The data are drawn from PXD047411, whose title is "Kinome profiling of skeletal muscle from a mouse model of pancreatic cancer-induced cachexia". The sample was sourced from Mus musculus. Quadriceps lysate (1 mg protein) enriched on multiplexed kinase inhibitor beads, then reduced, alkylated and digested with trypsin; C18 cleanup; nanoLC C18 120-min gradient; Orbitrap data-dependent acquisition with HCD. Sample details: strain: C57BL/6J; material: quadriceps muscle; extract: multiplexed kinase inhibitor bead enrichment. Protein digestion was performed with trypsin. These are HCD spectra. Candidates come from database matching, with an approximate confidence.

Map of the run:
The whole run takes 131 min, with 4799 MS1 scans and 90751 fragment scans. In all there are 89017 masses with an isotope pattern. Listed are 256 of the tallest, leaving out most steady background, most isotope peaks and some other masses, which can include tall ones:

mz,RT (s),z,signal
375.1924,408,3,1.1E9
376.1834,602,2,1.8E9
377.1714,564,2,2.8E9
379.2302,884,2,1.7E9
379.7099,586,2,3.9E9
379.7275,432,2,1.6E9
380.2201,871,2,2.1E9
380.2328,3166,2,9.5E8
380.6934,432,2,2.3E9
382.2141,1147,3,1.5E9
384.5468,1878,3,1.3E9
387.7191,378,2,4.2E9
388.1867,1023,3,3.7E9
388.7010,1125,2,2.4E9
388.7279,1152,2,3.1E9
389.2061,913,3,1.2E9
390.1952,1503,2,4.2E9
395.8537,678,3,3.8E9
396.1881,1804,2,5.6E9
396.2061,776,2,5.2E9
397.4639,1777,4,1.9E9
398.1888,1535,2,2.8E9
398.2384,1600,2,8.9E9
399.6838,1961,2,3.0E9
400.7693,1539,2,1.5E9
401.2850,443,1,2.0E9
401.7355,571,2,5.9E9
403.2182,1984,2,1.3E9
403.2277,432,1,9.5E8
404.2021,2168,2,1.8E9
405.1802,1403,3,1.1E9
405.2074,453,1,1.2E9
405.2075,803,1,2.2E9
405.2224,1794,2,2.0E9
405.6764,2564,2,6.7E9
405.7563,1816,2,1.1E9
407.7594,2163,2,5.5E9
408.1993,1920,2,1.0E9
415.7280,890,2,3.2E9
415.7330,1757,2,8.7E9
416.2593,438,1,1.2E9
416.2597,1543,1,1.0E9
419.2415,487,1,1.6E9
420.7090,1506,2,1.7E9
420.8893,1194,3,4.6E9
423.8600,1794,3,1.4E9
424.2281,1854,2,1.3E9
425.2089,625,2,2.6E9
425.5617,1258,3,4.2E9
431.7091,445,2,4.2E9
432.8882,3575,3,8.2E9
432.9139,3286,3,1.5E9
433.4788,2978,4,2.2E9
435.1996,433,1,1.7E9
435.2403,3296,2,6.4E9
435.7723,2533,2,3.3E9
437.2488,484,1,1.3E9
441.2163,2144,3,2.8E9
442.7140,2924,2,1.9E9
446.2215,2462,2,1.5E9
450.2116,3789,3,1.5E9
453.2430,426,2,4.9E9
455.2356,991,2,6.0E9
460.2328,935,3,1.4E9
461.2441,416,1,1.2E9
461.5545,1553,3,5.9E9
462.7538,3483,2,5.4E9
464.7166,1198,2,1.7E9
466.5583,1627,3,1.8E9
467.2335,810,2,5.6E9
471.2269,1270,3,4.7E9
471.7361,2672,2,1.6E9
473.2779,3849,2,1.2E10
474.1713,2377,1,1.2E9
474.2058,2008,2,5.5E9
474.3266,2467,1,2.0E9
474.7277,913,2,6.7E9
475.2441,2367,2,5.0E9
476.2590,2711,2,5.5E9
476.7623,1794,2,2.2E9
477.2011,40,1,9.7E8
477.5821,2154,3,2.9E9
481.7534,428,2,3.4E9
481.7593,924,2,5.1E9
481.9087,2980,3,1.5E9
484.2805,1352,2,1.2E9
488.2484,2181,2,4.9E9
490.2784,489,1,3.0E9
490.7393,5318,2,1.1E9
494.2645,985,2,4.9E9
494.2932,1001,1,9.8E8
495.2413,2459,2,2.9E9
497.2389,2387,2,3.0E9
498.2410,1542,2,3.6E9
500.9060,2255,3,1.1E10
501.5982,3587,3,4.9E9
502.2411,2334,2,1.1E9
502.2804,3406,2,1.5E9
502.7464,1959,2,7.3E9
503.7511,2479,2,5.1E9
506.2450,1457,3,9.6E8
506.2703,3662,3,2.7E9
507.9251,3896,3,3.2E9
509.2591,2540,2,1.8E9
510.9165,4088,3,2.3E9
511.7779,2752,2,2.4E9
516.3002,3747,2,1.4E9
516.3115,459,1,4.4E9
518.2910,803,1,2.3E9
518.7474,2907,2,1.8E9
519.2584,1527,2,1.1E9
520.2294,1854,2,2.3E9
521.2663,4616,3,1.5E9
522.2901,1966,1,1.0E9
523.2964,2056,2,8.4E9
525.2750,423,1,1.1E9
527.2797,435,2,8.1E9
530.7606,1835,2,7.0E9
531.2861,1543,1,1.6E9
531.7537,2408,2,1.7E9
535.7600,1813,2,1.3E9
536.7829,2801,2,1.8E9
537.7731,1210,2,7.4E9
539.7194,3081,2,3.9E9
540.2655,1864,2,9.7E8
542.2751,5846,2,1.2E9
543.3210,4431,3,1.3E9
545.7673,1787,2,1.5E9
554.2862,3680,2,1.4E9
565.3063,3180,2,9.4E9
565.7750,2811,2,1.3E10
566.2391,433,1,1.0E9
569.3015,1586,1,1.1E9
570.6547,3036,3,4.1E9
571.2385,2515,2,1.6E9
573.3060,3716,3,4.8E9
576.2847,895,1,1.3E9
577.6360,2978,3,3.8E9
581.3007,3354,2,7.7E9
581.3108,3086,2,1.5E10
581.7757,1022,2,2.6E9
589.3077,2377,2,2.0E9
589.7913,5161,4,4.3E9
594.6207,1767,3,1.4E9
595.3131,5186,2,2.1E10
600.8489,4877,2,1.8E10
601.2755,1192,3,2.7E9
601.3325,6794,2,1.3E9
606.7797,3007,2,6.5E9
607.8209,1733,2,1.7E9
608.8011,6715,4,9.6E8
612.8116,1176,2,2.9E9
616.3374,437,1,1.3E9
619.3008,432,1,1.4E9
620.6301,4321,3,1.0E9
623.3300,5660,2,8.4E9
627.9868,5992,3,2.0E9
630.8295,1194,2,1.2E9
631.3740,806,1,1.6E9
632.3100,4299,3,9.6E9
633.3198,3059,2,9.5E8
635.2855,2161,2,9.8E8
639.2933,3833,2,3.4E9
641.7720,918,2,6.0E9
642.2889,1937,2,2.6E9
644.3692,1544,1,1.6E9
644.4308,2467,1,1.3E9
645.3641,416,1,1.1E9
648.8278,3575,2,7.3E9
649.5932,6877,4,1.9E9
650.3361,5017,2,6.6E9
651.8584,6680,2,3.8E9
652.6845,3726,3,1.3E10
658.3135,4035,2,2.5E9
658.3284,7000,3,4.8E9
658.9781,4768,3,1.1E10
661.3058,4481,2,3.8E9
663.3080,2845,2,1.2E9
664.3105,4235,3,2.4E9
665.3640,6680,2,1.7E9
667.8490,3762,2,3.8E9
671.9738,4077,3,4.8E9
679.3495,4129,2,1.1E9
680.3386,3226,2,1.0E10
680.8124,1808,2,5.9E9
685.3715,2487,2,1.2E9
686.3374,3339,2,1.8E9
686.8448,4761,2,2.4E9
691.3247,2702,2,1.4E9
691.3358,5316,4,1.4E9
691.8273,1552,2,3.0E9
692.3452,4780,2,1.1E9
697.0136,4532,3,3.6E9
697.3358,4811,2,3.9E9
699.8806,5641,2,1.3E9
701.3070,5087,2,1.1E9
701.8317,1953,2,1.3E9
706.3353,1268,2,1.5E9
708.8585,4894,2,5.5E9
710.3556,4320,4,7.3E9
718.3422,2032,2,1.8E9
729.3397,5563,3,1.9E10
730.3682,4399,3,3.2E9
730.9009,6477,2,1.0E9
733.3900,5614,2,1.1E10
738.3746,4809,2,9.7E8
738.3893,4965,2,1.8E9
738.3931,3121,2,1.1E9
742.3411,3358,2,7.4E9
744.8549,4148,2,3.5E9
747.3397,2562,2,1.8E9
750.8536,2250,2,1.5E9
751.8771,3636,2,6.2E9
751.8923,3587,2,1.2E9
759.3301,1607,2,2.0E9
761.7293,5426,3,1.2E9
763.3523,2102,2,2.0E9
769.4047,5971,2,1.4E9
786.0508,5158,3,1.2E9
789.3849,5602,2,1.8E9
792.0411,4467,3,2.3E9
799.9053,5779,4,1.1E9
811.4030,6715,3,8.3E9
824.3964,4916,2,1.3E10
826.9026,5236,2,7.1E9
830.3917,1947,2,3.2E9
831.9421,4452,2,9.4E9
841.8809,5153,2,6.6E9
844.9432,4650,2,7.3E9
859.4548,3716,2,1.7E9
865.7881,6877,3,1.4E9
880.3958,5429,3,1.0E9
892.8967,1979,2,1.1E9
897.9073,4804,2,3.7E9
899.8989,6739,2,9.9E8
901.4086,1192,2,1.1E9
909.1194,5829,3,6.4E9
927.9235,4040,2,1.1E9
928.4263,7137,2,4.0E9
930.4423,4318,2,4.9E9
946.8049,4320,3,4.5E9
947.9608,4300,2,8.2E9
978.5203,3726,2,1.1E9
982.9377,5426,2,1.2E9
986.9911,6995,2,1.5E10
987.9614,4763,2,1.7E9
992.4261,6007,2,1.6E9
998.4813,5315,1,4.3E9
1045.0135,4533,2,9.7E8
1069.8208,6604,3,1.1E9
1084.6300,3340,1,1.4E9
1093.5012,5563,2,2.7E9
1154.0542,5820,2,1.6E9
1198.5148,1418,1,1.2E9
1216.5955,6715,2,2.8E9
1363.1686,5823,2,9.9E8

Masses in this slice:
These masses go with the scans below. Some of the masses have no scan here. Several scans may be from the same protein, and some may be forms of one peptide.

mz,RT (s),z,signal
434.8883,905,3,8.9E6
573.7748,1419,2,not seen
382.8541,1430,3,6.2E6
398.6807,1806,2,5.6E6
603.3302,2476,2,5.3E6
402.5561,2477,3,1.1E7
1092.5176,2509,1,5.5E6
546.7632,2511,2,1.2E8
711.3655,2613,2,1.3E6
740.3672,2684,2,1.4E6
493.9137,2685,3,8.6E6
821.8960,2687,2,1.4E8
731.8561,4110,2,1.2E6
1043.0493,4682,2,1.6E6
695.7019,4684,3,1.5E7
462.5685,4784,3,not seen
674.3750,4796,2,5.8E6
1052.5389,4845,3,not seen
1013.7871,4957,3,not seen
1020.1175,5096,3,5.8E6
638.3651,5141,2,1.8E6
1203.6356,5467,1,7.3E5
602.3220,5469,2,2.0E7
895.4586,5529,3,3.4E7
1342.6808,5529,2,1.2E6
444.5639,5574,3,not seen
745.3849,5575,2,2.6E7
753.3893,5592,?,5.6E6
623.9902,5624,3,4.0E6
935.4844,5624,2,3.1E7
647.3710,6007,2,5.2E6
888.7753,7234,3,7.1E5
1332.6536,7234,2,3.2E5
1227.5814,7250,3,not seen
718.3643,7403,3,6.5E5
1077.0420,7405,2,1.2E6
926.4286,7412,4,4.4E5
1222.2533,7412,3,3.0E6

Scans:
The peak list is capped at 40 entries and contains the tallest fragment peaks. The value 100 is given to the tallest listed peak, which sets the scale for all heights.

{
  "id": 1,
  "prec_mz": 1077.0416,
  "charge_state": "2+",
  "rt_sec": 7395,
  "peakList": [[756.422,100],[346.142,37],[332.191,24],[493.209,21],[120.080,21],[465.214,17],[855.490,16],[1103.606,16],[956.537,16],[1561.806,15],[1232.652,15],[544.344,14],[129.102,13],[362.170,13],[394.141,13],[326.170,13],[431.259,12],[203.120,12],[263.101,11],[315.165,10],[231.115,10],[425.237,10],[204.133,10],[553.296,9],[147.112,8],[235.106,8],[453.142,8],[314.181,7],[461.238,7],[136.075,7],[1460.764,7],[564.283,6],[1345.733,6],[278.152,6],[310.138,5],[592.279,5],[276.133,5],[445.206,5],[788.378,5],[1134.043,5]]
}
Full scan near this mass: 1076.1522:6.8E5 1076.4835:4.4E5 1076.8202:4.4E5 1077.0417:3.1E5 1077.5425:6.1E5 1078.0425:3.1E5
Fragment assignments: 147.112 is y1 | 204.133 is y2 | 332.191 is y3 | 431.259 is y4 | 544.344 is y5 | 756.422 is y7 | 855.490 is y8 | 956.537 is y9 | 1103.606 is y10 | 1232.652 is y11 | 1345.733 is y12 | 1460.764 is y13 | 1561.806 is y14 | 231.115 is b2 | 346.142 is b3 | 493.209 is b4 | 592.279 is b5 | 129.102 is y1-H2O | 314.181 is y3-H2O | 315.165 is y3-NH3 | 203.120 is a2 | 465.214 is a4 | 564.283 is a5 | 235.106 is int. DF-CO | 263.101 is int. DF | 326.170 is int. PDL | 362.170 is int. DFV | 394.141 is int. MDF | 425.237 is int. VPDL | 553.296 is int. PDLVQ | 120.080 is imm. F
Top hit: VMDFVTDLEFTVPDLVQGK, secure, 99%

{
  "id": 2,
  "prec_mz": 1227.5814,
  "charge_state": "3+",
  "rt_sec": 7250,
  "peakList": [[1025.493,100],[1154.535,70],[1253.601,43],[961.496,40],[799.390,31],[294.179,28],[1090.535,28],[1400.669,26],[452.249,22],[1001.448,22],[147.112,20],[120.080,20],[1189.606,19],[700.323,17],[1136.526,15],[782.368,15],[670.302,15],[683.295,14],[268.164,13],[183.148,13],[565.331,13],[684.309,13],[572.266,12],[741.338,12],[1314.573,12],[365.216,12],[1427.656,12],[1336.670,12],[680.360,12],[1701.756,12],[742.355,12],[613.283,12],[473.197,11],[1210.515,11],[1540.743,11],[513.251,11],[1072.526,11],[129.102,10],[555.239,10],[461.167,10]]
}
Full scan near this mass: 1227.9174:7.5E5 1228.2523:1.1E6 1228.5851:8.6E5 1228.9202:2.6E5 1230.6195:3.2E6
Fragment assignments: 147.112 is y1 | 294.179 is y2 | 365.216 is y3 | 452.249 is y4 | 565.331 is y5 | 680.360 is y6 | 1025.493 is y9 | 513.251 is y9(2+) | 1154.535 is y10 | 1253.601 is y11 | 1400.669 is y12 | 1701.756 is y15 | 572.266 is b6 | 700.323 is b8 | 799.390 is b9 | 1001.448 is b11 | 1314.573 is b14 | 1427.656 is b15 | 1540.743 is b16 | 129.102 is y1-H2O | 961.496 is y9-CH4SO | 1090.535 is y10-CH4SO | 1136.526 is y10-H2O | 1189.606 is y11-CH4SO | 1336.670 is y12-CH4SO | 555.239 is b6-NH3 | 683.295 is b8-NH3 | 782.368 is b9-NH3 | 268.164 is int. LGP | 461.167 is int. PTM[Oxidation]D | 613.283 is int. PLTADD | 120.080 is imm. F
Top hit: VSAENAAGVSDPSEILGPLTADDAFVEPTM[Oxidation]DLSAFK, secure, 99%

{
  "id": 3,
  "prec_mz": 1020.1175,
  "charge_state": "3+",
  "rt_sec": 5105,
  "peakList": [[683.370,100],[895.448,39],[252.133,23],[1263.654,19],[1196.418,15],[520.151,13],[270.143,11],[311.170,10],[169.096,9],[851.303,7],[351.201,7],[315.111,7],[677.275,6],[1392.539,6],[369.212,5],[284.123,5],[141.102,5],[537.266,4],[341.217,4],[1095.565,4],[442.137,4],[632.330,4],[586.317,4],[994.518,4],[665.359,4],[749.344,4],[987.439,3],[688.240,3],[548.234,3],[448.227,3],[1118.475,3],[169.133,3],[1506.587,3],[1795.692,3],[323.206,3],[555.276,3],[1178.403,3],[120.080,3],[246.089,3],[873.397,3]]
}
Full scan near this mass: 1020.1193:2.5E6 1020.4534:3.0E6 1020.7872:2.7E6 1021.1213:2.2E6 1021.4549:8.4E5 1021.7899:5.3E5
Fragment assignments: 586.317 is y5 | 683.370 is y6 | 895.448 is y8 | 448.227 is y8(2+) | 994.518 is y9 | 1095.565 is y10 | 1263.654 is y12 | 632.330 is y12(2+) | 315.111 is b3 | 665.359 is y6-H2O | 141.102 is int. PA-CO | 169.096 is int. PA | 252.133 is int. PAT-H2O | 270.143 is int. PAT | 284.123 is int. PGE | 369.212 is int. PATV | 537.266 is int. PPENV | 548.234 is int. PAYTD | 677.275 is int. PAYTDE
Top hit: C[Carbamidomethyl]GPGEPAYTDEPVN[Deamidated]M[Oxidation]SAPATVPDPPENVK via the M+2 peak, favoured, 65%; or C[Carbamidomethyl]GP[Oxidation]GEPAYTDEPVNMSAPATVPDPPENVK via the M+3 peak, outside chance, 15%; or C[Carbamidomethyl]GPGEPAYTDEPVNM[Oxidation]SAPATVPDPPENVK via the M+3 peak, outside chance, 5%

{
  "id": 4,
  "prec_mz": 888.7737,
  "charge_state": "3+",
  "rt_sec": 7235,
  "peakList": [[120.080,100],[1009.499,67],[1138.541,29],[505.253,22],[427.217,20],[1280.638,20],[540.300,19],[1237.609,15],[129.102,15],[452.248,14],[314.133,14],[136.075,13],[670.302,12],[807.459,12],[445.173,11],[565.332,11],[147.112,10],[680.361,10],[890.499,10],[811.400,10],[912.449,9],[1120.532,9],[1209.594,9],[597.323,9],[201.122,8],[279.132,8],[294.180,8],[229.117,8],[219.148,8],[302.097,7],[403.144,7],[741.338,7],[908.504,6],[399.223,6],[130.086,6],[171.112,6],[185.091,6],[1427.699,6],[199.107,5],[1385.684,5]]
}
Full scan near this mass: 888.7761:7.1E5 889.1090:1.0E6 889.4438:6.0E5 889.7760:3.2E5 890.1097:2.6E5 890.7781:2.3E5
Compared with scan 2, the neutral mass is about 1016.42 Da lighter. The peaks in common include that scan's y1, y2, y4, y5 and y6.
Fragment assignments: 147.112 is y1 | 294.180 is y2 | 452.248 is y4 | 565.332 is y5 | 680.361 is y6 | 811.400 is y7 | 912.449 is y8 | 1009.499 is y9 | 505.253 is y9(2+) | 1138.541 is y10 | 1237.609 is y11 | 185.091 is b2 | 314.133 is b3 | 427.217 is b4 | 540.300 is b5 | 597.323 is b6 | 807.459 is b8 | 908.504 is b9 | 1209.594 is b12 | 1280.638 is b13 | 1427.699 is b14 | 129.102 is y1-H2O | 130.086 is y1-NH3 | 1120.532 is y10-H2O | 890.499 is b9-H2O | 399.223 is a4 | 171.112 is int. LG | 199.107 is int. PT | 201.122 is int. LS | 229.117 is int. VE | 302.097 is int. ADD | 403.144 is int. TADD | 445.173 is int. PTMD | 120.080 is imm. F
Top hit: PSEILGPLTADDAFVEPTMDLSAFK, secure, 99%

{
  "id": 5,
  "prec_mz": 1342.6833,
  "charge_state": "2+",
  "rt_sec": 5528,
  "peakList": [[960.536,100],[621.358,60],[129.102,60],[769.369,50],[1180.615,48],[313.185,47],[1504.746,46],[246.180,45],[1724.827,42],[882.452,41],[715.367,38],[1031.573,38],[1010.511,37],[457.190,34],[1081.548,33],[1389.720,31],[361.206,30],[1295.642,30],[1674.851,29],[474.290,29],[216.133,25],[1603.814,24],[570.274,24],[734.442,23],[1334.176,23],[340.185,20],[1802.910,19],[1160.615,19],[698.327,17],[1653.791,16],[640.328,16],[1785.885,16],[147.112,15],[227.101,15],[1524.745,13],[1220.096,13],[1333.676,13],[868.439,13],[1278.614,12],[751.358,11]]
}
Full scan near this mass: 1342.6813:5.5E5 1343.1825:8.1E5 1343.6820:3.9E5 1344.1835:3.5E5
Fragment assignments: 147.112 is y1 | 246.180 is y2 | 361.206 is y3 | 474.290 is y4 | 621.358 is y5 | 734.442 is y6 | 960.536 is y8 | 1031.573 is y9 | 1160.615 is y10 | 1389.720 is y12 | 1504.746 is y13 | 1603.814 is y14 | 1674.851 is y15 | 1802.910 is y16 | 313.185 is b3 | 640.328 is b6 | 769.369 is b7 | 882.452 is b8 | 1010.511 is b9 | 1081.548 is b10 | 1180.615 is b11 | 1295.642 is b12 | 1524.745 is b14 | 1653.791 is b15 | 1724.827 is b16 | 1220.096 is b22(2+) | 129.102 is y1-H2O | 1785.885 is y16-NH3 | 751.358 is b7-H2O | 1278.614 is b12-NH3 | 1333.676 is parent-H2O(2+) | 1334.176 is parent-NH3(2+) | 216.133 is int. SK | 227.101 is int. PE | 340.185 is int. PEI | 457.190 is int. PTEE | 570.274 is int. PTEEI | 715.367 is int. PEIFLD
Top hit: PSKPTEEIQAVDTQEAPEIFLDVK, secure, 99%

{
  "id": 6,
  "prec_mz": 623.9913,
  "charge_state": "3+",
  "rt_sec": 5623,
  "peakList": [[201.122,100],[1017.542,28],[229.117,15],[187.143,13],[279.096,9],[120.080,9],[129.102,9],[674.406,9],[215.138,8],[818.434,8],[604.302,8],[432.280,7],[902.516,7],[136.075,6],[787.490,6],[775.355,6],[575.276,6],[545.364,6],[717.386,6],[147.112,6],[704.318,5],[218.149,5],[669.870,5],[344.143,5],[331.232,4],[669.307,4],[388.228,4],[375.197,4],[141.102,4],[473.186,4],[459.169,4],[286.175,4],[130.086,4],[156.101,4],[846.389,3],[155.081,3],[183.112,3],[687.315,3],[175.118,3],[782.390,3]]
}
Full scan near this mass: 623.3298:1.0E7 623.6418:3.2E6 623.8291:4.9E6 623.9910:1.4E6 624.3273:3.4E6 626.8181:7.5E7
Fragment assignments: 175.118 is y1 | 388.228 is y3 | 604.302 is y5 | 717.386 is y6 | 818.434 is y7 | 669.870 is y12(2+) | 279.096 is b2 | 136.075 is imm. Y
Top hit: YDVPGPPLNVTITDVNR, probable, 90%
Probable second peptide in the scan: DIDDLELTLAK, charge 2, m/z 623.33; its peaks: 147.112 is y1 | 218.149 is y2 | 229.117 is b2 | 331.232 is y3 | 344.143 is b3 | 432.280 is y4 | 459.169 is b4 | 545.364 is y5 | 674.406 is y6 | 787.490 is y7 | 902.516 is y8 | 1017.542 is y9

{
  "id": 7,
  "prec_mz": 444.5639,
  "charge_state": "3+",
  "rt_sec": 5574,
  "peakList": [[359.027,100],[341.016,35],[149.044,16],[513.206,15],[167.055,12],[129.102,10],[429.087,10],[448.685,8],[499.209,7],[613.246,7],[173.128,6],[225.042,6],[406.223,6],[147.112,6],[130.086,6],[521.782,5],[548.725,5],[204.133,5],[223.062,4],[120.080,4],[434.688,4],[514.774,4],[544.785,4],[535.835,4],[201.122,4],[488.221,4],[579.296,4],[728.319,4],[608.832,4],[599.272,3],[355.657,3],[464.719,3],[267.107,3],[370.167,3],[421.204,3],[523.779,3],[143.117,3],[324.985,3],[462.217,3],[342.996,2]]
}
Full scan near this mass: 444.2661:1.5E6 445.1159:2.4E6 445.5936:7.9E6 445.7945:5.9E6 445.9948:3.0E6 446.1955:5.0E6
Fragment assignments: no assignments
Top hit: no peptide assigned

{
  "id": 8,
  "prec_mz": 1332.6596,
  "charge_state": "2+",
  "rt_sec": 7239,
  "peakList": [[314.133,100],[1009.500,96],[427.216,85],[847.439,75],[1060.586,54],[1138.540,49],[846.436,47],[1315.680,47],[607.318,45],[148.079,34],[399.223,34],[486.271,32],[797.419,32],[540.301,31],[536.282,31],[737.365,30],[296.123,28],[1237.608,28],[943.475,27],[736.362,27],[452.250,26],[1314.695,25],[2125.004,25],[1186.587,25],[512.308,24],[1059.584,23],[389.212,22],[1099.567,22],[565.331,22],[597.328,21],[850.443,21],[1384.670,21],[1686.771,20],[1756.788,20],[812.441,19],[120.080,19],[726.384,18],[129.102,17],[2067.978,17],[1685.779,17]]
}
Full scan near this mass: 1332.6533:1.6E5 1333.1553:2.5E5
Same neutral mass as scan 4, at another charge and at about the same time. Shared peaks include that scan's b4, b5, b6, y4, y5, y9, y10 and y11.
Fragment assignments: 452.250 is y4 | 565.331 is y5 | 1009.500 is y9 | 1138.540 is y10 | 1237.608 is y11 | 1384.670 is y12 | 1685.779 is y15 | 1756.788 is y16 | 2067.978 is y19 | 2125.004 is y20 | 314.133 is b3 | 427.216 is b4 | 540.301 is b5 | 597.328 is b6 | 129.102 is y1-H2O | 296.123 is b3-H2O | 399.223 is a4 | 512.308 is a5 | 120.080 is imm. F | 1686.771 is y15 iso1
Top hit: PSEILGPLTADDAFVEPTMDLSAFK, secure, 99%

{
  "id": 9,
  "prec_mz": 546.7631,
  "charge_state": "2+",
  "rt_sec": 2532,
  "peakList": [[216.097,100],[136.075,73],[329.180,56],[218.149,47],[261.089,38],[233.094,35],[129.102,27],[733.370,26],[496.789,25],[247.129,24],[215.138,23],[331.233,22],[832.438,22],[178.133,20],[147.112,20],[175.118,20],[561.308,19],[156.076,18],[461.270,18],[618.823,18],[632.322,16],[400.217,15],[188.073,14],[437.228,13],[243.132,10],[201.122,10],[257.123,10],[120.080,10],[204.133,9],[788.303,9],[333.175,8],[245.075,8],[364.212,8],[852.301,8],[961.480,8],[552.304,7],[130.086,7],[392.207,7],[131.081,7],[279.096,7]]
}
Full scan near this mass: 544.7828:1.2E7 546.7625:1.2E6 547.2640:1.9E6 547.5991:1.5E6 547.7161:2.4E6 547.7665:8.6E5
Fragment assignments: 147.112 is y1 | 204.133 is y2 | 333.175 is y3 | 632.322 is y6 | 733.370 is y7 | 832.438 is y8 | 961.480 is y9 | 261.089 is b2 | 129.102 is y1-H2O | 130.086 is y1-NH3 | 233.094 is a2
Top hit: MEVTGLEEGK, secure, 99%

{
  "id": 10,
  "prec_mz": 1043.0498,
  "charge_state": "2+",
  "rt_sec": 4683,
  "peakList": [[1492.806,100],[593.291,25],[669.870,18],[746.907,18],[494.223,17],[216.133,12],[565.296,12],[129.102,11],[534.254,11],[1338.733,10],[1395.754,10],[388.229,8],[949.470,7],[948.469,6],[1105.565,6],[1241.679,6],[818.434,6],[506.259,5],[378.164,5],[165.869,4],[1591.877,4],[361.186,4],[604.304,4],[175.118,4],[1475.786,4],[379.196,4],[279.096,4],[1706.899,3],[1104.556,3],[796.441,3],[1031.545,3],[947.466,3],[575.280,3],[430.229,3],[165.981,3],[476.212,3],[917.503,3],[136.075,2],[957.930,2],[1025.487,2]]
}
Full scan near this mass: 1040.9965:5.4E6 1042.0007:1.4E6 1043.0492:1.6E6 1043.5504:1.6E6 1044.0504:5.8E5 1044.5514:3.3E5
Against scan 6, the neutral mass is about 215.13 Da heavier. The peaks in common include scan 6's y1, y3, y5, y7 and y12(2+). Shifted by that mass: that scan's b2 to 494.223 (b4 here).
Fragment assignments: 175.118 is y1 | 388.229 is y3 | 604.304 is y5 | 818.434 is y7 | 917.503 is y8 | 1031.545 is y9 | 1241.679 is y11 | 1338.733 is y12 | 669.870 is y12(2+) | 1395.754 is y13 | 1492.806 is y14 | 746.907 is y14(2+) | 1591.877 is y15 | 796.441 is y15(2+) | 1706.899 is y16 | 216.133 is b2 | 379.196 is b3 | 494.223 is b4 | 593.291 is b5 | 1475.786 is y14-NH3 | 361.186 is b3-H2O | 476.212 is b4-H2O | 575.280 is b5-H2O | 565.296 is a5 | 279.096 is int. YD | 378.164 is int. YDV | 506.259 is int. KYDV | 136.075 is imm. Y
Top hit: SKYDVPGPPLNVTITDVNR, secure, 99%

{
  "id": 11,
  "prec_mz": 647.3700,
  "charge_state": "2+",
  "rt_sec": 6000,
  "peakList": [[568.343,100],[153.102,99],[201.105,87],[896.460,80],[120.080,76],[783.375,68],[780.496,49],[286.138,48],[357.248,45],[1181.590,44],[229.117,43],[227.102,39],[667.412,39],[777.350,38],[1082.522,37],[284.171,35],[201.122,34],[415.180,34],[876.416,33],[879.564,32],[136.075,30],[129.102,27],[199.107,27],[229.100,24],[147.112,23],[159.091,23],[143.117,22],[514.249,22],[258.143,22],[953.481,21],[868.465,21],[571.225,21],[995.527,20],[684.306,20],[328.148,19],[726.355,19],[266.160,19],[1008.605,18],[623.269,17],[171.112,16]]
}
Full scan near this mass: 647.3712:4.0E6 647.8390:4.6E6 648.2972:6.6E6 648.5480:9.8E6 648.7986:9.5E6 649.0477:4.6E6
Fragment assignments: 147.112 is y1 | 357.248 is y3 | 568.343 is y5 | 667.412 is y6 | 780.496 is y7 | 879.564 is y8 | 1008.605 is y9 | 286.138 is b3 | 415.180 is b4 | 514.249 is b5 | 129.102 is y1-H2O | 258.143 is a3
Top hit: DGLEVIVPNPIK, secure, 99%

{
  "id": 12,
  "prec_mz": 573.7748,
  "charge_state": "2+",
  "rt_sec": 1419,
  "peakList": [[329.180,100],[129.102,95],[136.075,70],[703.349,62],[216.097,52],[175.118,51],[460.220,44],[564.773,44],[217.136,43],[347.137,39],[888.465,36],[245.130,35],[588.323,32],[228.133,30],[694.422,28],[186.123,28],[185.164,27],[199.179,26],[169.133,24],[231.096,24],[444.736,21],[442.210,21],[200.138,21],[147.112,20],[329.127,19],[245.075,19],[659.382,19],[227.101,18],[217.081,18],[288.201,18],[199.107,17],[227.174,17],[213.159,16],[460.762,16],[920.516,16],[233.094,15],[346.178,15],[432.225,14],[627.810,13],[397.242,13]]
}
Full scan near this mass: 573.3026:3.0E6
Fragment assignments: 175.118 is y1 | 288.201 is y2 | 588.323 is y4 | 703.349 is y5 | 888.465 is y7 | 444.736 is y7(2+) | 231.096 is a2 | 564.773 is parent-H2O(2+)
Top hit: EEGKDNWIR, probable, 90%

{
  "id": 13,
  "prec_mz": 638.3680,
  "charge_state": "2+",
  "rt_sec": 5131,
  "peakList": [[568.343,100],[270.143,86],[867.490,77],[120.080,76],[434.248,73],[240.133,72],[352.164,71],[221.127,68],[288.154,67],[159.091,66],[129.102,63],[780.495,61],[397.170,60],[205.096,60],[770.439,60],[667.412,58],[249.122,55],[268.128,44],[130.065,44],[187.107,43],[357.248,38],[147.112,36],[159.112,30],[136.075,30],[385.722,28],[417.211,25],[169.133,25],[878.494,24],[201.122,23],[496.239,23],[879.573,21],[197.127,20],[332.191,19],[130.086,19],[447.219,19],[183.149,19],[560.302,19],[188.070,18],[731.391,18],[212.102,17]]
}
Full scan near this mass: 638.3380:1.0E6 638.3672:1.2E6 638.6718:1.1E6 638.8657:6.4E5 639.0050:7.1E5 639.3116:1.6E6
Against scan 11, the neutral mass is about 18.00 Da lighter. Recurring here: that scan's y1, y3, y5, y6 and y7. Moved by the same mass: scan 11's b3 to 268.128, b4 to 397.170, b5 to 496.239.
Fragment assignments: 147.112 is y1 | 357.248 is y3 | 568.343 is y5 | 667.412 is y6 | 780.495 is y7 | 268.128 is b3 | 397.170 is b4 | 496.239 is b5 | 129.102 is y1-H2O | 130.086 is y1-NH3 | 240.133 is a3
Top hit: D[Dehydrated]GLEVIVPNPIK, probable, 85%

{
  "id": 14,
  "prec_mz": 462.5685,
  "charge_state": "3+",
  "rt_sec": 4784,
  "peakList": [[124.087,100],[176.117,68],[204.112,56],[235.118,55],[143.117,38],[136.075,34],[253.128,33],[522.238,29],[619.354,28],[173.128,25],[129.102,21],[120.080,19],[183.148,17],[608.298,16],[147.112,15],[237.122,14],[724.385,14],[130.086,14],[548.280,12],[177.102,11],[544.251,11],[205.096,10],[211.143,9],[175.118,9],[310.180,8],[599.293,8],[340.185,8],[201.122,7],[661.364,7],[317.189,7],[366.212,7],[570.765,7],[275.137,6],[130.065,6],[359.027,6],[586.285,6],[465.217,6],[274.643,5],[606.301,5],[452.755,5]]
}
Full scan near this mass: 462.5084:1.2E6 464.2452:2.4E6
Fragment assignments: 147.112 is y1 | 608.298 is y10(2+) | 129.102 is y1-H2O | 130.086 is y1-NH3 | 599.293 is y10-H2O(2+) | 143.117 is a2 | 136.075 is imm. Y
Top hit: GIYTLTLENPVK + a calcium ion in place of two protons (+37.947 Da) (site open), outside chance, 35%

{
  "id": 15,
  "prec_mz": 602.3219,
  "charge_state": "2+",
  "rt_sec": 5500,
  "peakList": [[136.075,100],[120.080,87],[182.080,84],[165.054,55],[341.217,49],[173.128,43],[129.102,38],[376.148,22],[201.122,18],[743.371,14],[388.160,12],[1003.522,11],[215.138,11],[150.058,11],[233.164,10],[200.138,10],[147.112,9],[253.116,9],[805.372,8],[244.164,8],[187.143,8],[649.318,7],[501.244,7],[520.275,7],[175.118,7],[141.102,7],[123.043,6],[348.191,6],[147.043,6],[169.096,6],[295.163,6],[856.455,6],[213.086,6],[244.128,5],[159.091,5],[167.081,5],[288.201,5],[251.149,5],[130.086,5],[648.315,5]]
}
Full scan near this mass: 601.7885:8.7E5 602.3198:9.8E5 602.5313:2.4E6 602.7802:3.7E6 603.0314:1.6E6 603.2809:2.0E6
Fragment assignments: 147.112 is y1 | 244.164 is y2 | 341.217 is y3 | 743.371 is y6 | 856.455 is y7 | 1003.522 is y8 | 201.122 is b2 | 348.191 is b3 | 129.102 is y1-H2O | 130.086 is y1-NH3 | 173.128 is a2 | 120.080 is imm. F | 159.091 is imm. W
Top hit: SIFLTWDPPK, secure, 99%

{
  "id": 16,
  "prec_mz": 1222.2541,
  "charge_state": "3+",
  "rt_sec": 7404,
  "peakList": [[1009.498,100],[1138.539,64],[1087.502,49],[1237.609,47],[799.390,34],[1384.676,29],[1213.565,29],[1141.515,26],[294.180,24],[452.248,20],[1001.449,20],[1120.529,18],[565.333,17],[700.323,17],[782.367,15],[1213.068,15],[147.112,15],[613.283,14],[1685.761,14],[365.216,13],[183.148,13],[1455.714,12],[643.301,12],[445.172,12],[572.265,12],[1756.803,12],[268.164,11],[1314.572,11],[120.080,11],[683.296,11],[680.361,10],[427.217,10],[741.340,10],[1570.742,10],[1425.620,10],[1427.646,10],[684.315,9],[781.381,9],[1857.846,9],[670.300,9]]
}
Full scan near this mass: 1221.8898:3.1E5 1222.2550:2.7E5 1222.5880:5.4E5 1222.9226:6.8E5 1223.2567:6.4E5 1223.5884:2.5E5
Against scan 2, this peptide measures about 15.98 Da lighter. Recurring here: that scan's b14, b15, y1, y2, y3, y4, y5 and y6. Shifted by that mass: that scan's y9 to 1009.498, y10 to 1138.539, y11 to 1237.609, y12 to 1384.676, y15 to 1685.761.
Fragment assignments: 147.112 is y1 | 294.180 is y2 | 365.216 is y3 | 452.248 is y4 | 565.333 is y5 | 680.361 is y6 | 1009.498 is y9 | 1138.539 is y10 | 1237.609 is y11 | 1384.676 is y12 | 1455.714 is y13 | 1570.742 is y14 | 1685.761 is y15 | 1756.803 is y16 | 1857.846 is y17 | 572.265 is b6 | 643.301 is b7 | 700.323 is b8 | 799.390 is b9 | 1001.449 is b11 | 1314.572 is b14 | 1427.646 is b15 | 1120.529 is y10-H2O | 683.296 is b8-NH3 | 781.381 is b9-H2O | 782.367 is b9-NH3 | 268.164 is int. LGP | 427.217 is int. PSEI | 445.172 is int. PTMD | 613.283 is int. PLTADD | 120.080 is imm. F
Top hit: VSAENAAGVSDPSEILGPLTADDAFVEPTMDLSAFK, secure, 99%

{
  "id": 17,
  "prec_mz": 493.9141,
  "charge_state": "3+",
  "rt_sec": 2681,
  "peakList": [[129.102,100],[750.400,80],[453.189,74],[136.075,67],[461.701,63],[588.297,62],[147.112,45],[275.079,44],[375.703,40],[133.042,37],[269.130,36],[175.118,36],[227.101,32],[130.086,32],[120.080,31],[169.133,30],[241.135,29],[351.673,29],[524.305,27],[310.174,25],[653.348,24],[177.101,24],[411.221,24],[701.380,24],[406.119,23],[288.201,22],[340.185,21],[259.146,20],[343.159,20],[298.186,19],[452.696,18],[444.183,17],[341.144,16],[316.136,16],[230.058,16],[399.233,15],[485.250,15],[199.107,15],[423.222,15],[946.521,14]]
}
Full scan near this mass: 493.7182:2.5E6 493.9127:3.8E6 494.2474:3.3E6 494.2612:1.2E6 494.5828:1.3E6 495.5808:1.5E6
Fragment assignments: 147.112 is y1 | 310.174 is y2 | 411.221 is y3 | 524.305 is y4 | 653.348 is y5 | 750.400 is y6 | 375.703 is y6(2+) | 946.521 is y8 | 275.079 is b2 | 406.119 is b3 | 316.136 is b5(2+) | 129.102 is y1-H2O | 130.086 is y1-NH3 | 133.042 is a1 | 340.185 is int. PEL | 423.222 is int. PVPE | 136.075 is imm. Y
Top hit: C[Carbamidomethyl]NMKPVPELTYK, secure, 99%

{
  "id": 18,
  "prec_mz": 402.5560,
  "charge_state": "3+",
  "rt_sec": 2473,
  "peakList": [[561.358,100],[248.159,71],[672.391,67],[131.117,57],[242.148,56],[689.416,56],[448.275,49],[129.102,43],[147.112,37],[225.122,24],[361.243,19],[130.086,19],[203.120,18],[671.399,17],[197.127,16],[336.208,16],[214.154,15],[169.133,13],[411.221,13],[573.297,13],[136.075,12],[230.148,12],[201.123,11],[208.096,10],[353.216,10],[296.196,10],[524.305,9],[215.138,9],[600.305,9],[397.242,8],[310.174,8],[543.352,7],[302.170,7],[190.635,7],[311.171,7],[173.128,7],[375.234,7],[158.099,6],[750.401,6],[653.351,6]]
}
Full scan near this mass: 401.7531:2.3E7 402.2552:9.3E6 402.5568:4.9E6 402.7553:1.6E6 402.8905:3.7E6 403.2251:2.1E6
Compared with scan 17, the neutral mass is about 274.07 Da lighter. Recurring here: that scan's y1, y2, y3, y4, y5 and y6.
Fragment assignments: 147.112 is y1 | 310.174 is y2 | 411.221 is y3 | 524.305 is y4 | 653.351 is y5 | 750.401 is y6 | 129.102 is y1-H2O | 130.086 is y1-NH3 | 136.075 is imm. Y
Top hit: MKPVPELTYK, probable, 90%

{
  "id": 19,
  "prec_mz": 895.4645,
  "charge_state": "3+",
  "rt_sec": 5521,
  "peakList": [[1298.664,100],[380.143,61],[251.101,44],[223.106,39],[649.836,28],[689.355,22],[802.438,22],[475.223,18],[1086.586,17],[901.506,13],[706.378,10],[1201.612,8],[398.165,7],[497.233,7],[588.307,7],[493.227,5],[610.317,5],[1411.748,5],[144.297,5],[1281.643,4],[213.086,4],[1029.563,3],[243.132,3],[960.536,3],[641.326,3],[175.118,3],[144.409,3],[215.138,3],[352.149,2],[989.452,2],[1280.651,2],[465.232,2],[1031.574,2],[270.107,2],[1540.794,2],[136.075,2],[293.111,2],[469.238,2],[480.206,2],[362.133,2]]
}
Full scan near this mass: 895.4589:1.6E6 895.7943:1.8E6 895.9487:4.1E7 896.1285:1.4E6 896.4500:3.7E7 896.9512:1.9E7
Fragment assignments: 960.536 is y8 | 1031.574 is y9
Top hit: PSKPTEEIQAVDTQEAPEIFLDVK, uncertain, 60%

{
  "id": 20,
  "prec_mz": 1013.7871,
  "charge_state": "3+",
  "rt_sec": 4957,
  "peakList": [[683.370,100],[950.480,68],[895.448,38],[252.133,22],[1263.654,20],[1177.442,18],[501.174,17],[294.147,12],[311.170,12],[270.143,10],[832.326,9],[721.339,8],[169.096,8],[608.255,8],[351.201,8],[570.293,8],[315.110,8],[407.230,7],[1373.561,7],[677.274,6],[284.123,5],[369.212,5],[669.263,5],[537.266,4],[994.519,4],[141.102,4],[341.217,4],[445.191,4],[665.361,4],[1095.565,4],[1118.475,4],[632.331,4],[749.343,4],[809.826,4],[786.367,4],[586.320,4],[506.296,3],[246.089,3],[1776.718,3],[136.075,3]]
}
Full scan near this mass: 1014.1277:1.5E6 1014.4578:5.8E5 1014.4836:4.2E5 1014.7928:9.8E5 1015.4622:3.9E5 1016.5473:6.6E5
Fragment assignments: 586.320 is y5 | 683.370 is y6 | 895.448 is y8 | 994.519 is y9 | 1095.565 is y10 | 1263.654 is y12 | 632.331 is y12(2+) | 315.110 is b3 | 501.174 is b5 | 669.263 is b7 | 832.326 is b8 | 1177.442 is b11 | 1373.561 is b13 | 1776.718 is b17 | 665.361 is y6-H2O | 141.102 is int. PA-CO | 169.096 is int. PA | 246.089 is int. NM | 252.133 is int. PAT-H2O | 270.143 is int. PAT | 284.123 is int. PGE | 311.170 is int. PVN | 369.212 is int. PATV | 537.266 is int. PPENV | 677.274 is int. PAYTDE | 136.075 is imm. Y
Top hit: C[Carbamidomethyl]GPGEPAYTDEPVNMSAPATVPDPPENVK, probable, 90%

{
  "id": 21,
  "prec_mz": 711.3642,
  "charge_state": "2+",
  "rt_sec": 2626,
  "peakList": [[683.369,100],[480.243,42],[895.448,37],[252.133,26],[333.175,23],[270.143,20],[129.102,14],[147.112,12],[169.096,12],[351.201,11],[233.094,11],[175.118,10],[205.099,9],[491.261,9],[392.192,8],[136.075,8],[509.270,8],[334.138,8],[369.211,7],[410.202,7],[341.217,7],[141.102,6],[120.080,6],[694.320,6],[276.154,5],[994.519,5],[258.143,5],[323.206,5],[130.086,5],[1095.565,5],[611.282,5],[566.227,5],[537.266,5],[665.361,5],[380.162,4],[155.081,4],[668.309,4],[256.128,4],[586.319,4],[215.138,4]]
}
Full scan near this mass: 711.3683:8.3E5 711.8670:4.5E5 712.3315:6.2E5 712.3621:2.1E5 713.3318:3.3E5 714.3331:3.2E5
Relative to scan 20, the neutral mass is about 1617.63 Da lighter. Shared peaks include scan 20's y5, y6, y8, y9 and y10.
Fragment assignments: 147.112 is y1 | 586.319 is y5 | 683.369 is y6 | 895.448 is y8 | 994.519 is y9 | 1095.565 is y10 | 256.128 is b3 | 129.102 is y1-H2O | 130.086 is y1-NH3 | 665.361 is y6-H2O | 410.202 is b5-H2O | 509.270 is b6-H2O | 252.133 is int. PAT-H2O | 270.143 is int. PAT | 369.211 is int. PATV | 537.266 is int. PPENV
Top hit: SAPATVPDPPENVK, secure, 99%

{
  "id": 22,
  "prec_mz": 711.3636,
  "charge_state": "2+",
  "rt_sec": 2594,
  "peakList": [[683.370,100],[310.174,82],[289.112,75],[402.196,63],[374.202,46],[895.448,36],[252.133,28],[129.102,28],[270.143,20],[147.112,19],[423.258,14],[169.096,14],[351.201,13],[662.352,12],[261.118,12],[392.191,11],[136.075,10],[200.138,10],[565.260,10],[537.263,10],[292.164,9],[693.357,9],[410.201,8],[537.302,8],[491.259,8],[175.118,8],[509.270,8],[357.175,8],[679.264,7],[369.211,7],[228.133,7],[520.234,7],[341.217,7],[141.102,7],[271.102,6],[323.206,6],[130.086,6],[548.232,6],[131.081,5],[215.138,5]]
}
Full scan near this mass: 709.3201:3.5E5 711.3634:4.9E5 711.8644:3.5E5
The same precursor as scan 21. Recurring here: that scan's y1, y6 and y8.
Fragment assignments: 147.112 is y1 | 683.370 is y6 | 895.448 is y8 | 129.102 is y1-H2O | 130.086 is y1-NH3 | 410.201 is b5-H2O | 509.270 is b6-H2O | 131.081 is a2 | 228.133 is a3 | 252.133 is int. PAT-H2O | 270.143 is int. PAT | 369.211 is int. PATV | 537.263 is int. PPENV
Top hit: SAPATVPDPPENVK, uncertain, 60%

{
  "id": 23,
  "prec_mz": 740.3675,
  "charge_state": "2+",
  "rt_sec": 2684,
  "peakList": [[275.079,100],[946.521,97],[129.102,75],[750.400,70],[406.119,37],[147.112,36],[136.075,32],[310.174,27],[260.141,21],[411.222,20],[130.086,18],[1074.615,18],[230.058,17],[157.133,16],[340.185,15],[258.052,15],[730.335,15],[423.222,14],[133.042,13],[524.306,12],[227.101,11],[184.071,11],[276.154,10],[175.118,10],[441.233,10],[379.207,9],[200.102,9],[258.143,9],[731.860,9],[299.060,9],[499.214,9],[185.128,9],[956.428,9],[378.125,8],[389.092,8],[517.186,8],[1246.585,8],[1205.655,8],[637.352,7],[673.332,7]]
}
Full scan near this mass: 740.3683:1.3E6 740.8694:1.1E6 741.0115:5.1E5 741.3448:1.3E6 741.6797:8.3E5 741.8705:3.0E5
Same neutral mass as scan 17, in a different charge state and at about the same time. Recurring here: scan 17's b2, b3, y1, y2, y3, y4, y6 and y8.
Fragment assignments: 147.112 is y1 | 310.174 is y2 | 411.222 is y3 | 524.306 is y4 | 750.400 is y6 | 946.521 is y8 | 1074.615 is y9 | 1205.655 is y10 | 275.079 is b2 | 406.119 is b3 | 730.335 is b6 | 956.428 is b8 | 129.102 is y1-H2O | 130.086 is y1-NH3 | 258.052 is b2-NH3 | 389.092 is b3-NH3 | 517.186 is b4-NH3 | 133.042 is a1 | 378.125 is a3 | 731.860 is parent-NH3(2+) | 227.101 is int. PE | 260.141 is int. MK | 340.185 is int. PEL | 423.222 is int. PVPE | 441.233 is int. PELT | 637.352 is int. PVPELT | 136.075 is imm. Y
Top hit: C[Carbamidomethyl]NMKPVPELTYK, secure, 99%

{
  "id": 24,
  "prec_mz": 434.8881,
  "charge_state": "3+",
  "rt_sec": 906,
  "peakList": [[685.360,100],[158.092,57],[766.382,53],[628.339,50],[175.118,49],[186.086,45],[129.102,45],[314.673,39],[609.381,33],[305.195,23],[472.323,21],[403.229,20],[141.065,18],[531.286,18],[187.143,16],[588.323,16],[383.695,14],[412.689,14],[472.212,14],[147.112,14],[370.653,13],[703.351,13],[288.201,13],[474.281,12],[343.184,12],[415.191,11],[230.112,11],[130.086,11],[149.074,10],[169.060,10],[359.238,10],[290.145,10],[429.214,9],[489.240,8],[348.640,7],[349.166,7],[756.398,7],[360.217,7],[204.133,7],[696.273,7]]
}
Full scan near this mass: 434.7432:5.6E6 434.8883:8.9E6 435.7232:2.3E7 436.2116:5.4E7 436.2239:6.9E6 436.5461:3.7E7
Compared with scan 12, the neutral mass is about 156.11 Da heavier. Shared peaks include that scan's y1, y2, y4 and y5.
Fragment assignments: 175.118 is y1 | 288.201 is y2 | 474.281 is y3 | 588.323 is y4 | 703.351 is y5 | 415.191 is b3 | 472.212 is b4 | 158.092 is y1-NH3 | 349.166 is b6-H2O(2+) | 429.214 is parent-NH3(3+)
Top hit: REEGKDNWIR, secure, 99%
Probable second peptide in the scan: NAGPQIDR, charge 2, m/z 435.72; its peaks: 186.086 is b2 | 290.145 is y2 | 403.229 is y3 | 531.286 is y4 | 628.339 is y5 | 685.360 is y6 | 756.398 is y7

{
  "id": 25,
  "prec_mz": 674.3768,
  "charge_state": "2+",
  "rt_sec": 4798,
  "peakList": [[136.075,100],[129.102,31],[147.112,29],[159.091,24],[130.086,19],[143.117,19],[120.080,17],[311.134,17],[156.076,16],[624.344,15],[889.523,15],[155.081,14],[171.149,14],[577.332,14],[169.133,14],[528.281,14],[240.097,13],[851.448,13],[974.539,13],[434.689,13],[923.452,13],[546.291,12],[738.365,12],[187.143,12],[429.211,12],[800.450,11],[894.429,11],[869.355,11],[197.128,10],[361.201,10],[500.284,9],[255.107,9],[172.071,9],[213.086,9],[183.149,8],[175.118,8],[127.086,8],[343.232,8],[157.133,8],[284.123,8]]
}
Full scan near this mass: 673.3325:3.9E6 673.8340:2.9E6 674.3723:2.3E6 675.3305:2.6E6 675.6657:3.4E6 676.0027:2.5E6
Fragment assignments: 147.112 is y1 | 343.232 is y3 | 800.450 is y7 | 129.102 is y1-H2O | 130.086 is y1-NH3 | 143.117 is a2 | 136.075 is imm. Y
Top hit: GIYTLTLENPVK, probable, 90%

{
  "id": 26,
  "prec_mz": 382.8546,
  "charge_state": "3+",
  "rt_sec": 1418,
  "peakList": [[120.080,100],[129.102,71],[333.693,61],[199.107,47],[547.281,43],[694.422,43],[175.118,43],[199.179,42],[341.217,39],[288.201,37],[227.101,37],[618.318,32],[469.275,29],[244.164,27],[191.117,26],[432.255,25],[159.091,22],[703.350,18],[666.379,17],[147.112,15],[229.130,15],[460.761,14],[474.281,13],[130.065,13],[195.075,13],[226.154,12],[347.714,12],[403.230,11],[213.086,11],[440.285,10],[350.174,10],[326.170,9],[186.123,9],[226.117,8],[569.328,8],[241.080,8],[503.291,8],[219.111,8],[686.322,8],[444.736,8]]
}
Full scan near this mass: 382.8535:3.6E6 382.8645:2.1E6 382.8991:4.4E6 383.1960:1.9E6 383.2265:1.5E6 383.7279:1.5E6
The same neutral mass as scan 12, in a different charge state and at about the same time. The peaks in common include that scan's y1, y2, y5 and y7(2+).
Fragment assignments: 175.118 is y1 | 288.201 is y2 | 474.281 is y3 | 703.350 is y5 | 444.736 is y7(2+) | 229.130 is y3-NH3(2+) | 686.322 is y5-NH3 | 241.080 is b2-H2O | 159.091 is imm. W
Top hit: EEGKDNWIR, secure, 99%

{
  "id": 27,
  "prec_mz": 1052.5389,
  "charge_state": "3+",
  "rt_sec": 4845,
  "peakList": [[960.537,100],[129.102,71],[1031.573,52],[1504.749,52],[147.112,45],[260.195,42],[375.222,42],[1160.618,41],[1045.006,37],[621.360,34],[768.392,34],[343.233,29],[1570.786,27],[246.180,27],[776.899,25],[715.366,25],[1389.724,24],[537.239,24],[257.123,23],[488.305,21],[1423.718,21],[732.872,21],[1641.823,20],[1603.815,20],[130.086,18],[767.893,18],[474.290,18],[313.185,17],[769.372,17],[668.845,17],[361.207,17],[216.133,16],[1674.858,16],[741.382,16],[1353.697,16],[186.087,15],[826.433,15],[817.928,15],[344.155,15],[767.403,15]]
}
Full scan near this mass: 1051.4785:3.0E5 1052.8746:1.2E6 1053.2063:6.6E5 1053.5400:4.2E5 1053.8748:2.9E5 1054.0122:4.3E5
Relative to scan 5, this peptide measures about 471.24 Da heavier. Shared peaks include that scan's y5, y8, y9, y10, y12, y13, y14 and y15. Shifted by that mass: that scan's b8 to 1353.697 (b13 here).
Fragment assignments: 147.112 is y1 | 246.180 is y2 | 361.207 is y3 | 474.290 is y4 | 621.360 is y5 | 960.537 is y8 | 1031.573 is y9 | 1160.618 is y10 | 1389.724 is y12 | 1504.749 is y13 | 1603.815 is y14 | 1674.858 is y15 | 186.087 is b2 | 257.123 is b3 | 344.155 is b4 | 1353.697 is b13 | 741.382 is b14(2+) | 776.899 is b15(2+) | 826.433 is b16(2+) | 129.102 is y1-H2O | 130.086 is y1-NH3 | 767.403 is b8-NH3 | 668.845 is b13-NH3(2+) | 732.872 is b14-NH3(2+) | 767.893 is b15-H2O(2+) | 768.392 is b15-NH3(2+) | 817.928 is b16-NH3(2+) | 216.133 is int. SK | 313.185 is int. SKP | 715.366 is int. PEIFLD
Top hit: QGASKPSKPTEEIQAVDTQEAPEIFLDVK, secure, 99%

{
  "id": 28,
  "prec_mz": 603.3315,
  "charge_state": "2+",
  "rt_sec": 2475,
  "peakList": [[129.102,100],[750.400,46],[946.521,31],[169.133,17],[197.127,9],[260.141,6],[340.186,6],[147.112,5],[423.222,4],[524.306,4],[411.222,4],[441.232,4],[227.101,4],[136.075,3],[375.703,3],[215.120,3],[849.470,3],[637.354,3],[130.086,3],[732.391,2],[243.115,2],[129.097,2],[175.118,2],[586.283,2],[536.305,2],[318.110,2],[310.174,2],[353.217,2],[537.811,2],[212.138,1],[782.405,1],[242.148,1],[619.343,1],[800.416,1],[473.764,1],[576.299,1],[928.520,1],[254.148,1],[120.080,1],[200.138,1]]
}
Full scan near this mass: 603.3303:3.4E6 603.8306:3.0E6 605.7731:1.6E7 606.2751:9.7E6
Same neutral mass as scan 18, at another charge and at about the same time. Shared peaks include that scan's y1, y2, y3, y4 and y6.
Fragment assignments: 147.112 is y1 | 310.174 is y2 | 411.222 is y3 | 524.306 is y4 | 750.400 is y6 | 375.703 is y6(2+) | 849.470 is y7 | 946.521 is y8 | 473.764 is y8(2+) | 537.811 is y9(2+) | 260.141 is b2 | 129.102 is y1-H2O | 130.086 is y1-NH3 | 732.391 is y6-H2O | 243.115 is b2-NH3 | 169.133 is int. PV-CO | 197.127 is int. PV | 227.101 is int. PE | 340.186 is int. PEL | 423.222 is int. PVPE | 441.232 is int. PELT | 536.305 is int. PVPEL | 637.354 is int. PVPELT | 136.075 is imm. Y
Top hit: MKPVPELTYK, secure, 99%

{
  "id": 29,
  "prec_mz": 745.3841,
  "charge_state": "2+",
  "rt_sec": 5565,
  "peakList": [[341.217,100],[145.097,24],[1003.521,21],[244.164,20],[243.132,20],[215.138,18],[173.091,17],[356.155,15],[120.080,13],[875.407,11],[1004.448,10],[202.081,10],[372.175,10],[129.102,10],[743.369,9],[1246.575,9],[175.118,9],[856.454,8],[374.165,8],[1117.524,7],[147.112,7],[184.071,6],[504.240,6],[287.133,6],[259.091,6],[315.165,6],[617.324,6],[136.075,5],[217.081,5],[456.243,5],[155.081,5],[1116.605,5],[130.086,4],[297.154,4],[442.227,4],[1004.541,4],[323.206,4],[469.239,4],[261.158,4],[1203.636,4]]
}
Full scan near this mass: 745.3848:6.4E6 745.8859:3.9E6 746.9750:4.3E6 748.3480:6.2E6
Compared with scan 15, this peptide measures about 286.12 Da heavier. The peaks in common include scan 15's y1, y2, y3, y6, y7 and y8.
Fragment assignments: 147.112 is y1 | 244.164 is y2 | 341.217 is y3 | 456.243 is y4 | 743.369 is y6 | 856.454 is y7 | 1003.521 is y8 | 1116.605 is y9 | 1203.636 is y10 | 173.091 is b2 | 287.133 is b3 | 374.165 is b4 | 129.102 is y1-H2O | 130.086 is y1-NH3 | 323.206 is y3-H2O | 155.081 is b2-H2O | 356.155 is b4-H2O | 469.239 is b5-H2O | 145.097 is a2 | 184.071 is int. NS-H2O | 202.081 is int. NS | 215.138 is int. LT | 261.158 is int. IF | 297.154 is int. NSI-H2O | 315.165 is int. NSI | 120.080 is imm. F
Top hit: TANSIFLTWDPPK, secure, 99%
Probable second peptide in the scan: IEELEEEIEAER, charge 2, m/z 744.85; its peaks: 175.118 is y1 | 243.132 is b2 | 372.175 is b3 | 504.240 is y4 | 617.324 is y5 | 875.407 is y7 | 1004.448 is y8 | 1246.575 is y10

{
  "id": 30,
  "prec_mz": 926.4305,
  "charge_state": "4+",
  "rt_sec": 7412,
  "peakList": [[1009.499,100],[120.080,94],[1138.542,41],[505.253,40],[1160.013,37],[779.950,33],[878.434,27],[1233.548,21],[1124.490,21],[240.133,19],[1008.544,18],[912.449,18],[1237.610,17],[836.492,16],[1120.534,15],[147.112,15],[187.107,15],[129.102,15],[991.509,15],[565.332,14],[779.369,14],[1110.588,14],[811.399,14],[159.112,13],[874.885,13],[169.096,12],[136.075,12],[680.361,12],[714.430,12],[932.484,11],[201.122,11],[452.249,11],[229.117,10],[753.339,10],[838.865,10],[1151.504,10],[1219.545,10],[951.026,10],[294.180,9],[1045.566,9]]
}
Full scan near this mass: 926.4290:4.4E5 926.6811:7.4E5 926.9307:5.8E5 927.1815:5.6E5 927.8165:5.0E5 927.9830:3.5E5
Fragment assignments: 147.112 is y1 | 294.180 is y2 | 452.249 is y4 | 565.332 is y5 | 680.361 is y6 | 811.399 is y7 | 912.449 is y8 | 1009.499 is y9 | 505.253 is y9(2+) | 1138.542 is y10 | 1237.610 is y11 | 187.107 is b2 | 129.102 is y1-H2O | 1120.534 is y10-H2O | 169.096 is b2-H2O | 240.133 is b3-H2O | 159.112 is a2 | 201.122 is int. LS | 229.117 is int. VE | 120.080 is imm. F
Top hit: VSAENAAGVSDPSEILGP[Oxidation]LTADDAFVEPTMDLSAFK with a sodium ion in place of a proton (+21.982 Da); the site is not settled, outside chance, 20%; or VSAENAAGVSDP[Oxidation]SEILGPLTADDAFVEPTMDLSAFK plus a sodium ion in place of a proton (+21.982 Da), site not determined, outside chance, 20%
Same sequence; the site is what is uncertain.

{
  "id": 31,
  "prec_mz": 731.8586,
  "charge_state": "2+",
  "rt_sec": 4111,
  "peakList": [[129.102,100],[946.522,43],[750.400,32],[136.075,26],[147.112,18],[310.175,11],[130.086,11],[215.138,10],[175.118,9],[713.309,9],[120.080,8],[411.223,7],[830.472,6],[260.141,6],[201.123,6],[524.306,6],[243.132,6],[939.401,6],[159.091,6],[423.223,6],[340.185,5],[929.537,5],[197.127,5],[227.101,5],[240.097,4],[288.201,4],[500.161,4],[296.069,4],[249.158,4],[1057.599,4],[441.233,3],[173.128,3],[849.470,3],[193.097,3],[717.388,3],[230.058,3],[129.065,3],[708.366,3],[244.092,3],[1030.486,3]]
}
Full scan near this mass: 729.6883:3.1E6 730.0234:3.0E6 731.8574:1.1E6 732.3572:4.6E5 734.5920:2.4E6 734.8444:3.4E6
Relative to scan 23, the neutral mass is about 17.02 Da lighter. Shared peaks include scan 23's y1, y2, y3, y4, y6 and y8. Shifted by that mass: scan 23's b6 to 713.309, b8 to 939.401.
Fragment assignments: 147.112 is y1 | 310.175 is y2 | 411.223 is y3 | 524.306 is y4 | 750.400 is y6 | 849.470 is y7 | 946.522 is y8 | 713.309 is b6 | 939.401 is b8 | 129.102 is y1-H2O | 130.086 is y1-NH3 | 1057.599 is y9-NH3 | 500.161 is b4-NH3 | 230.058 is a2 | 197.127 is int. PV | 215.138 is int. LT | 227.101 is int. PE | 243.132 is int. EL | 260.141 is int. MK | 340.185 is int. PEL | 423.223 is int. PVPE | 441.233 is int. PELT | 136.075 is imm. Y
Top hit: C[Carbamidomethyl]N[Ammonia-loss]MKPVPELTYK, favoured, 70%

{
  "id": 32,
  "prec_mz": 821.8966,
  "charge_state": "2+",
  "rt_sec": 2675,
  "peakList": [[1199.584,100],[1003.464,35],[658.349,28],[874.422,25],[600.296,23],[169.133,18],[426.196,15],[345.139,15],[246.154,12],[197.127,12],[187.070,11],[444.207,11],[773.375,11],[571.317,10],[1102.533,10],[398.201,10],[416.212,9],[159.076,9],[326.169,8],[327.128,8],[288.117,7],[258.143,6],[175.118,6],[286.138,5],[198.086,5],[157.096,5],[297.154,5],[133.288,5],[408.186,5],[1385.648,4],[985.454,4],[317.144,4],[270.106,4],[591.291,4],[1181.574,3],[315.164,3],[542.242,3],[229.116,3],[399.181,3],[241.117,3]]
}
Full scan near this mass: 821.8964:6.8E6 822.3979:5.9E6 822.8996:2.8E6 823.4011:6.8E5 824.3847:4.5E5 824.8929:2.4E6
Fragment assignments: 175.118 is y1 | 246.154 is y2 | 571.317 is y5 | 658.349 is y6 | 773.375 is y7 | 874.422 is y8 | 1003.464 is y9 | 1102.533 is y10 | 1199.584 is y11 | 600.296 is y11(2+) | 1385.648 is y13 | 157.096 is b2 | 258.143 is b3 | 315.164 is b4 | 444.207 is b5 | 1181.574 is y11-H2O | 591.291 is y11-H2O(2+) | 297.154 is b4-H2O | 426.196 is b5-H2O | 416.212 is a5 | 159.076 is int. GT | 169.133 is int. PV-CO | 187.070 is int. GE | 197.127 is int. PV | 229.116 is int. VE | 270.106 is int. TGE-H2O | 288.117 is int. TGE | 326.169 is int. EPV | 345.139 is int. GTGE | 542.242 is int. PVETD
Top hit: VGTGEPVETDSPVEAR, secure, 99%

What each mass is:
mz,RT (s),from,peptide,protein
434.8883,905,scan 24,REEGKDNWIR,Ttn
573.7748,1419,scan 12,EEGKDNWIR,Ttn
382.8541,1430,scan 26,EEGKDNWIR,Ttn
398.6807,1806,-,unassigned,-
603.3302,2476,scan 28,MKPVPELTYK,Ttn
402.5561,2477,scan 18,MKPVPELTYK,Ttn
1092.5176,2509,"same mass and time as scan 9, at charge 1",MEVTGLEEGK,Ttn
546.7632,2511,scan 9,MEVTGLEEGK,Ttn
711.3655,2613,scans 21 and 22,SAPATVPDPPENVK,Ttn
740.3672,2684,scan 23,C[Carbamidomethyl]NMKPVPELTYK,Ttn
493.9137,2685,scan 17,C[Carbamidomethyl]NMKPVPELTYK,Ttn
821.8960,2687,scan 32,VGTGEPVETDSPVEAR,Ttn
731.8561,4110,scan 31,C[Carbamidomethyl]N[Ammonia-loss]MKPVPELTYK (uncertain),"Ttn, if the peptide is right"
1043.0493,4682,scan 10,SKYDVPGPPLNVTITDVNR,Ttn
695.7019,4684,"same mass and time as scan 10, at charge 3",SKYDVPGPPLNVTITDVNR,Ttn
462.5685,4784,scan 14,"GIYTLTLENPVK, carrying a calcium ion in place of two protons (+37.947 Da) at an undetermined site (only a guess)","Ttn, if the peptide is right"
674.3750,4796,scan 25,GIYTLTLENPVK,Ttn
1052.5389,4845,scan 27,QGASKPSKPTEEIQAVDTQEAPEIFLDVK,Ttn
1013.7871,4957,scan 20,C[Carbamidomethyl]GPGEPAYTDEPVNMSAPATVPDPPENVK,Ttn
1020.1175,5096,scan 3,C[Carbamidomethyl]GPGEPAYTDEPVN[Deamidated]M[Oxidation]SAPATVPDPPENVK via the M+2 peak (modification uncertain),Ttn
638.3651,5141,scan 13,D[Dehydrated]GLEVIVPNPIK,Ttn
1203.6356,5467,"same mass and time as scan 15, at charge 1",SIFLTWDPPK,Ttn
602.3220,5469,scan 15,SIFLTWDPPK,Ttn
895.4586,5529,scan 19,PSKPTEEIQAVDTQEAPEIFLDVK (uncertain),"Ttn, if the peptide is right"
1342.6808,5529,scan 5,PSKPTEEIQAVDTQEAPEIFLDVK,Ttn
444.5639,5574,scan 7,unassigned,-
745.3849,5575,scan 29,TANSIFLTWDPPK,Ttn
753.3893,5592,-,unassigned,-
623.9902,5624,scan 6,YDVPGPPLNVTITDVNR,Ttn
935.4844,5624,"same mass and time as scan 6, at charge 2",YDVPGPPLNVTITDVNR,Ttn
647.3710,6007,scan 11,DGLEVIVPNPIK,Ttn
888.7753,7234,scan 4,PSEILGPLTADDAFVEPTMDLSAFK,Ttn
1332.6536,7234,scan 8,PSEILGPLTADDAFVEPTMDLSAFK,Ttn
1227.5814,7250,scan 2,VSAENAAGVSDPSEILGPLTADDAFVEPTM[Oxidation]DLSAFK,Ttn
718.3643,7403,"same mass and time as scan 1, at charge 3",VMDFVTDLEFTVPDLVQGK,Ttn
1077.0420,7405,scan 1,VMDFVTDLEFTVPDLVQGK,Ttn
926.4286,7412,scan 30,VSAENAAGVSDPSEILGP[Oxidation]LTADDAFVEPTMDLSAFK + a sodium ion in place of a proton (+21.982 Da) (site open) (only a guess),"Ttn, if the peptide is right"
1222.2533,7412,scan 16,VSAENAAGVSDPSEILGPLTADDAFVEPTMDLSAFK,Ttn

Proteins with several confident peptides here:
- Scans 1, 2, 3, 4, 5, 6, 8, 9, 10, 11, 12, 13, 15, 16, 17, 18, 20, 21, 23, 24, 25, 26, 27, 28, 29 and 32: 19 peptides of Titin (Ttn, A2ASS6). These scans cover residues 14959-14993, 15120-15141, 15155-15202, 15252-15263, 15326-15344, 15356-15384, 15389-15401, 15435-15444 and 15456-15484 of its 35213 residues. Scans 14, 19, 22, 30 and 31 may belong here too.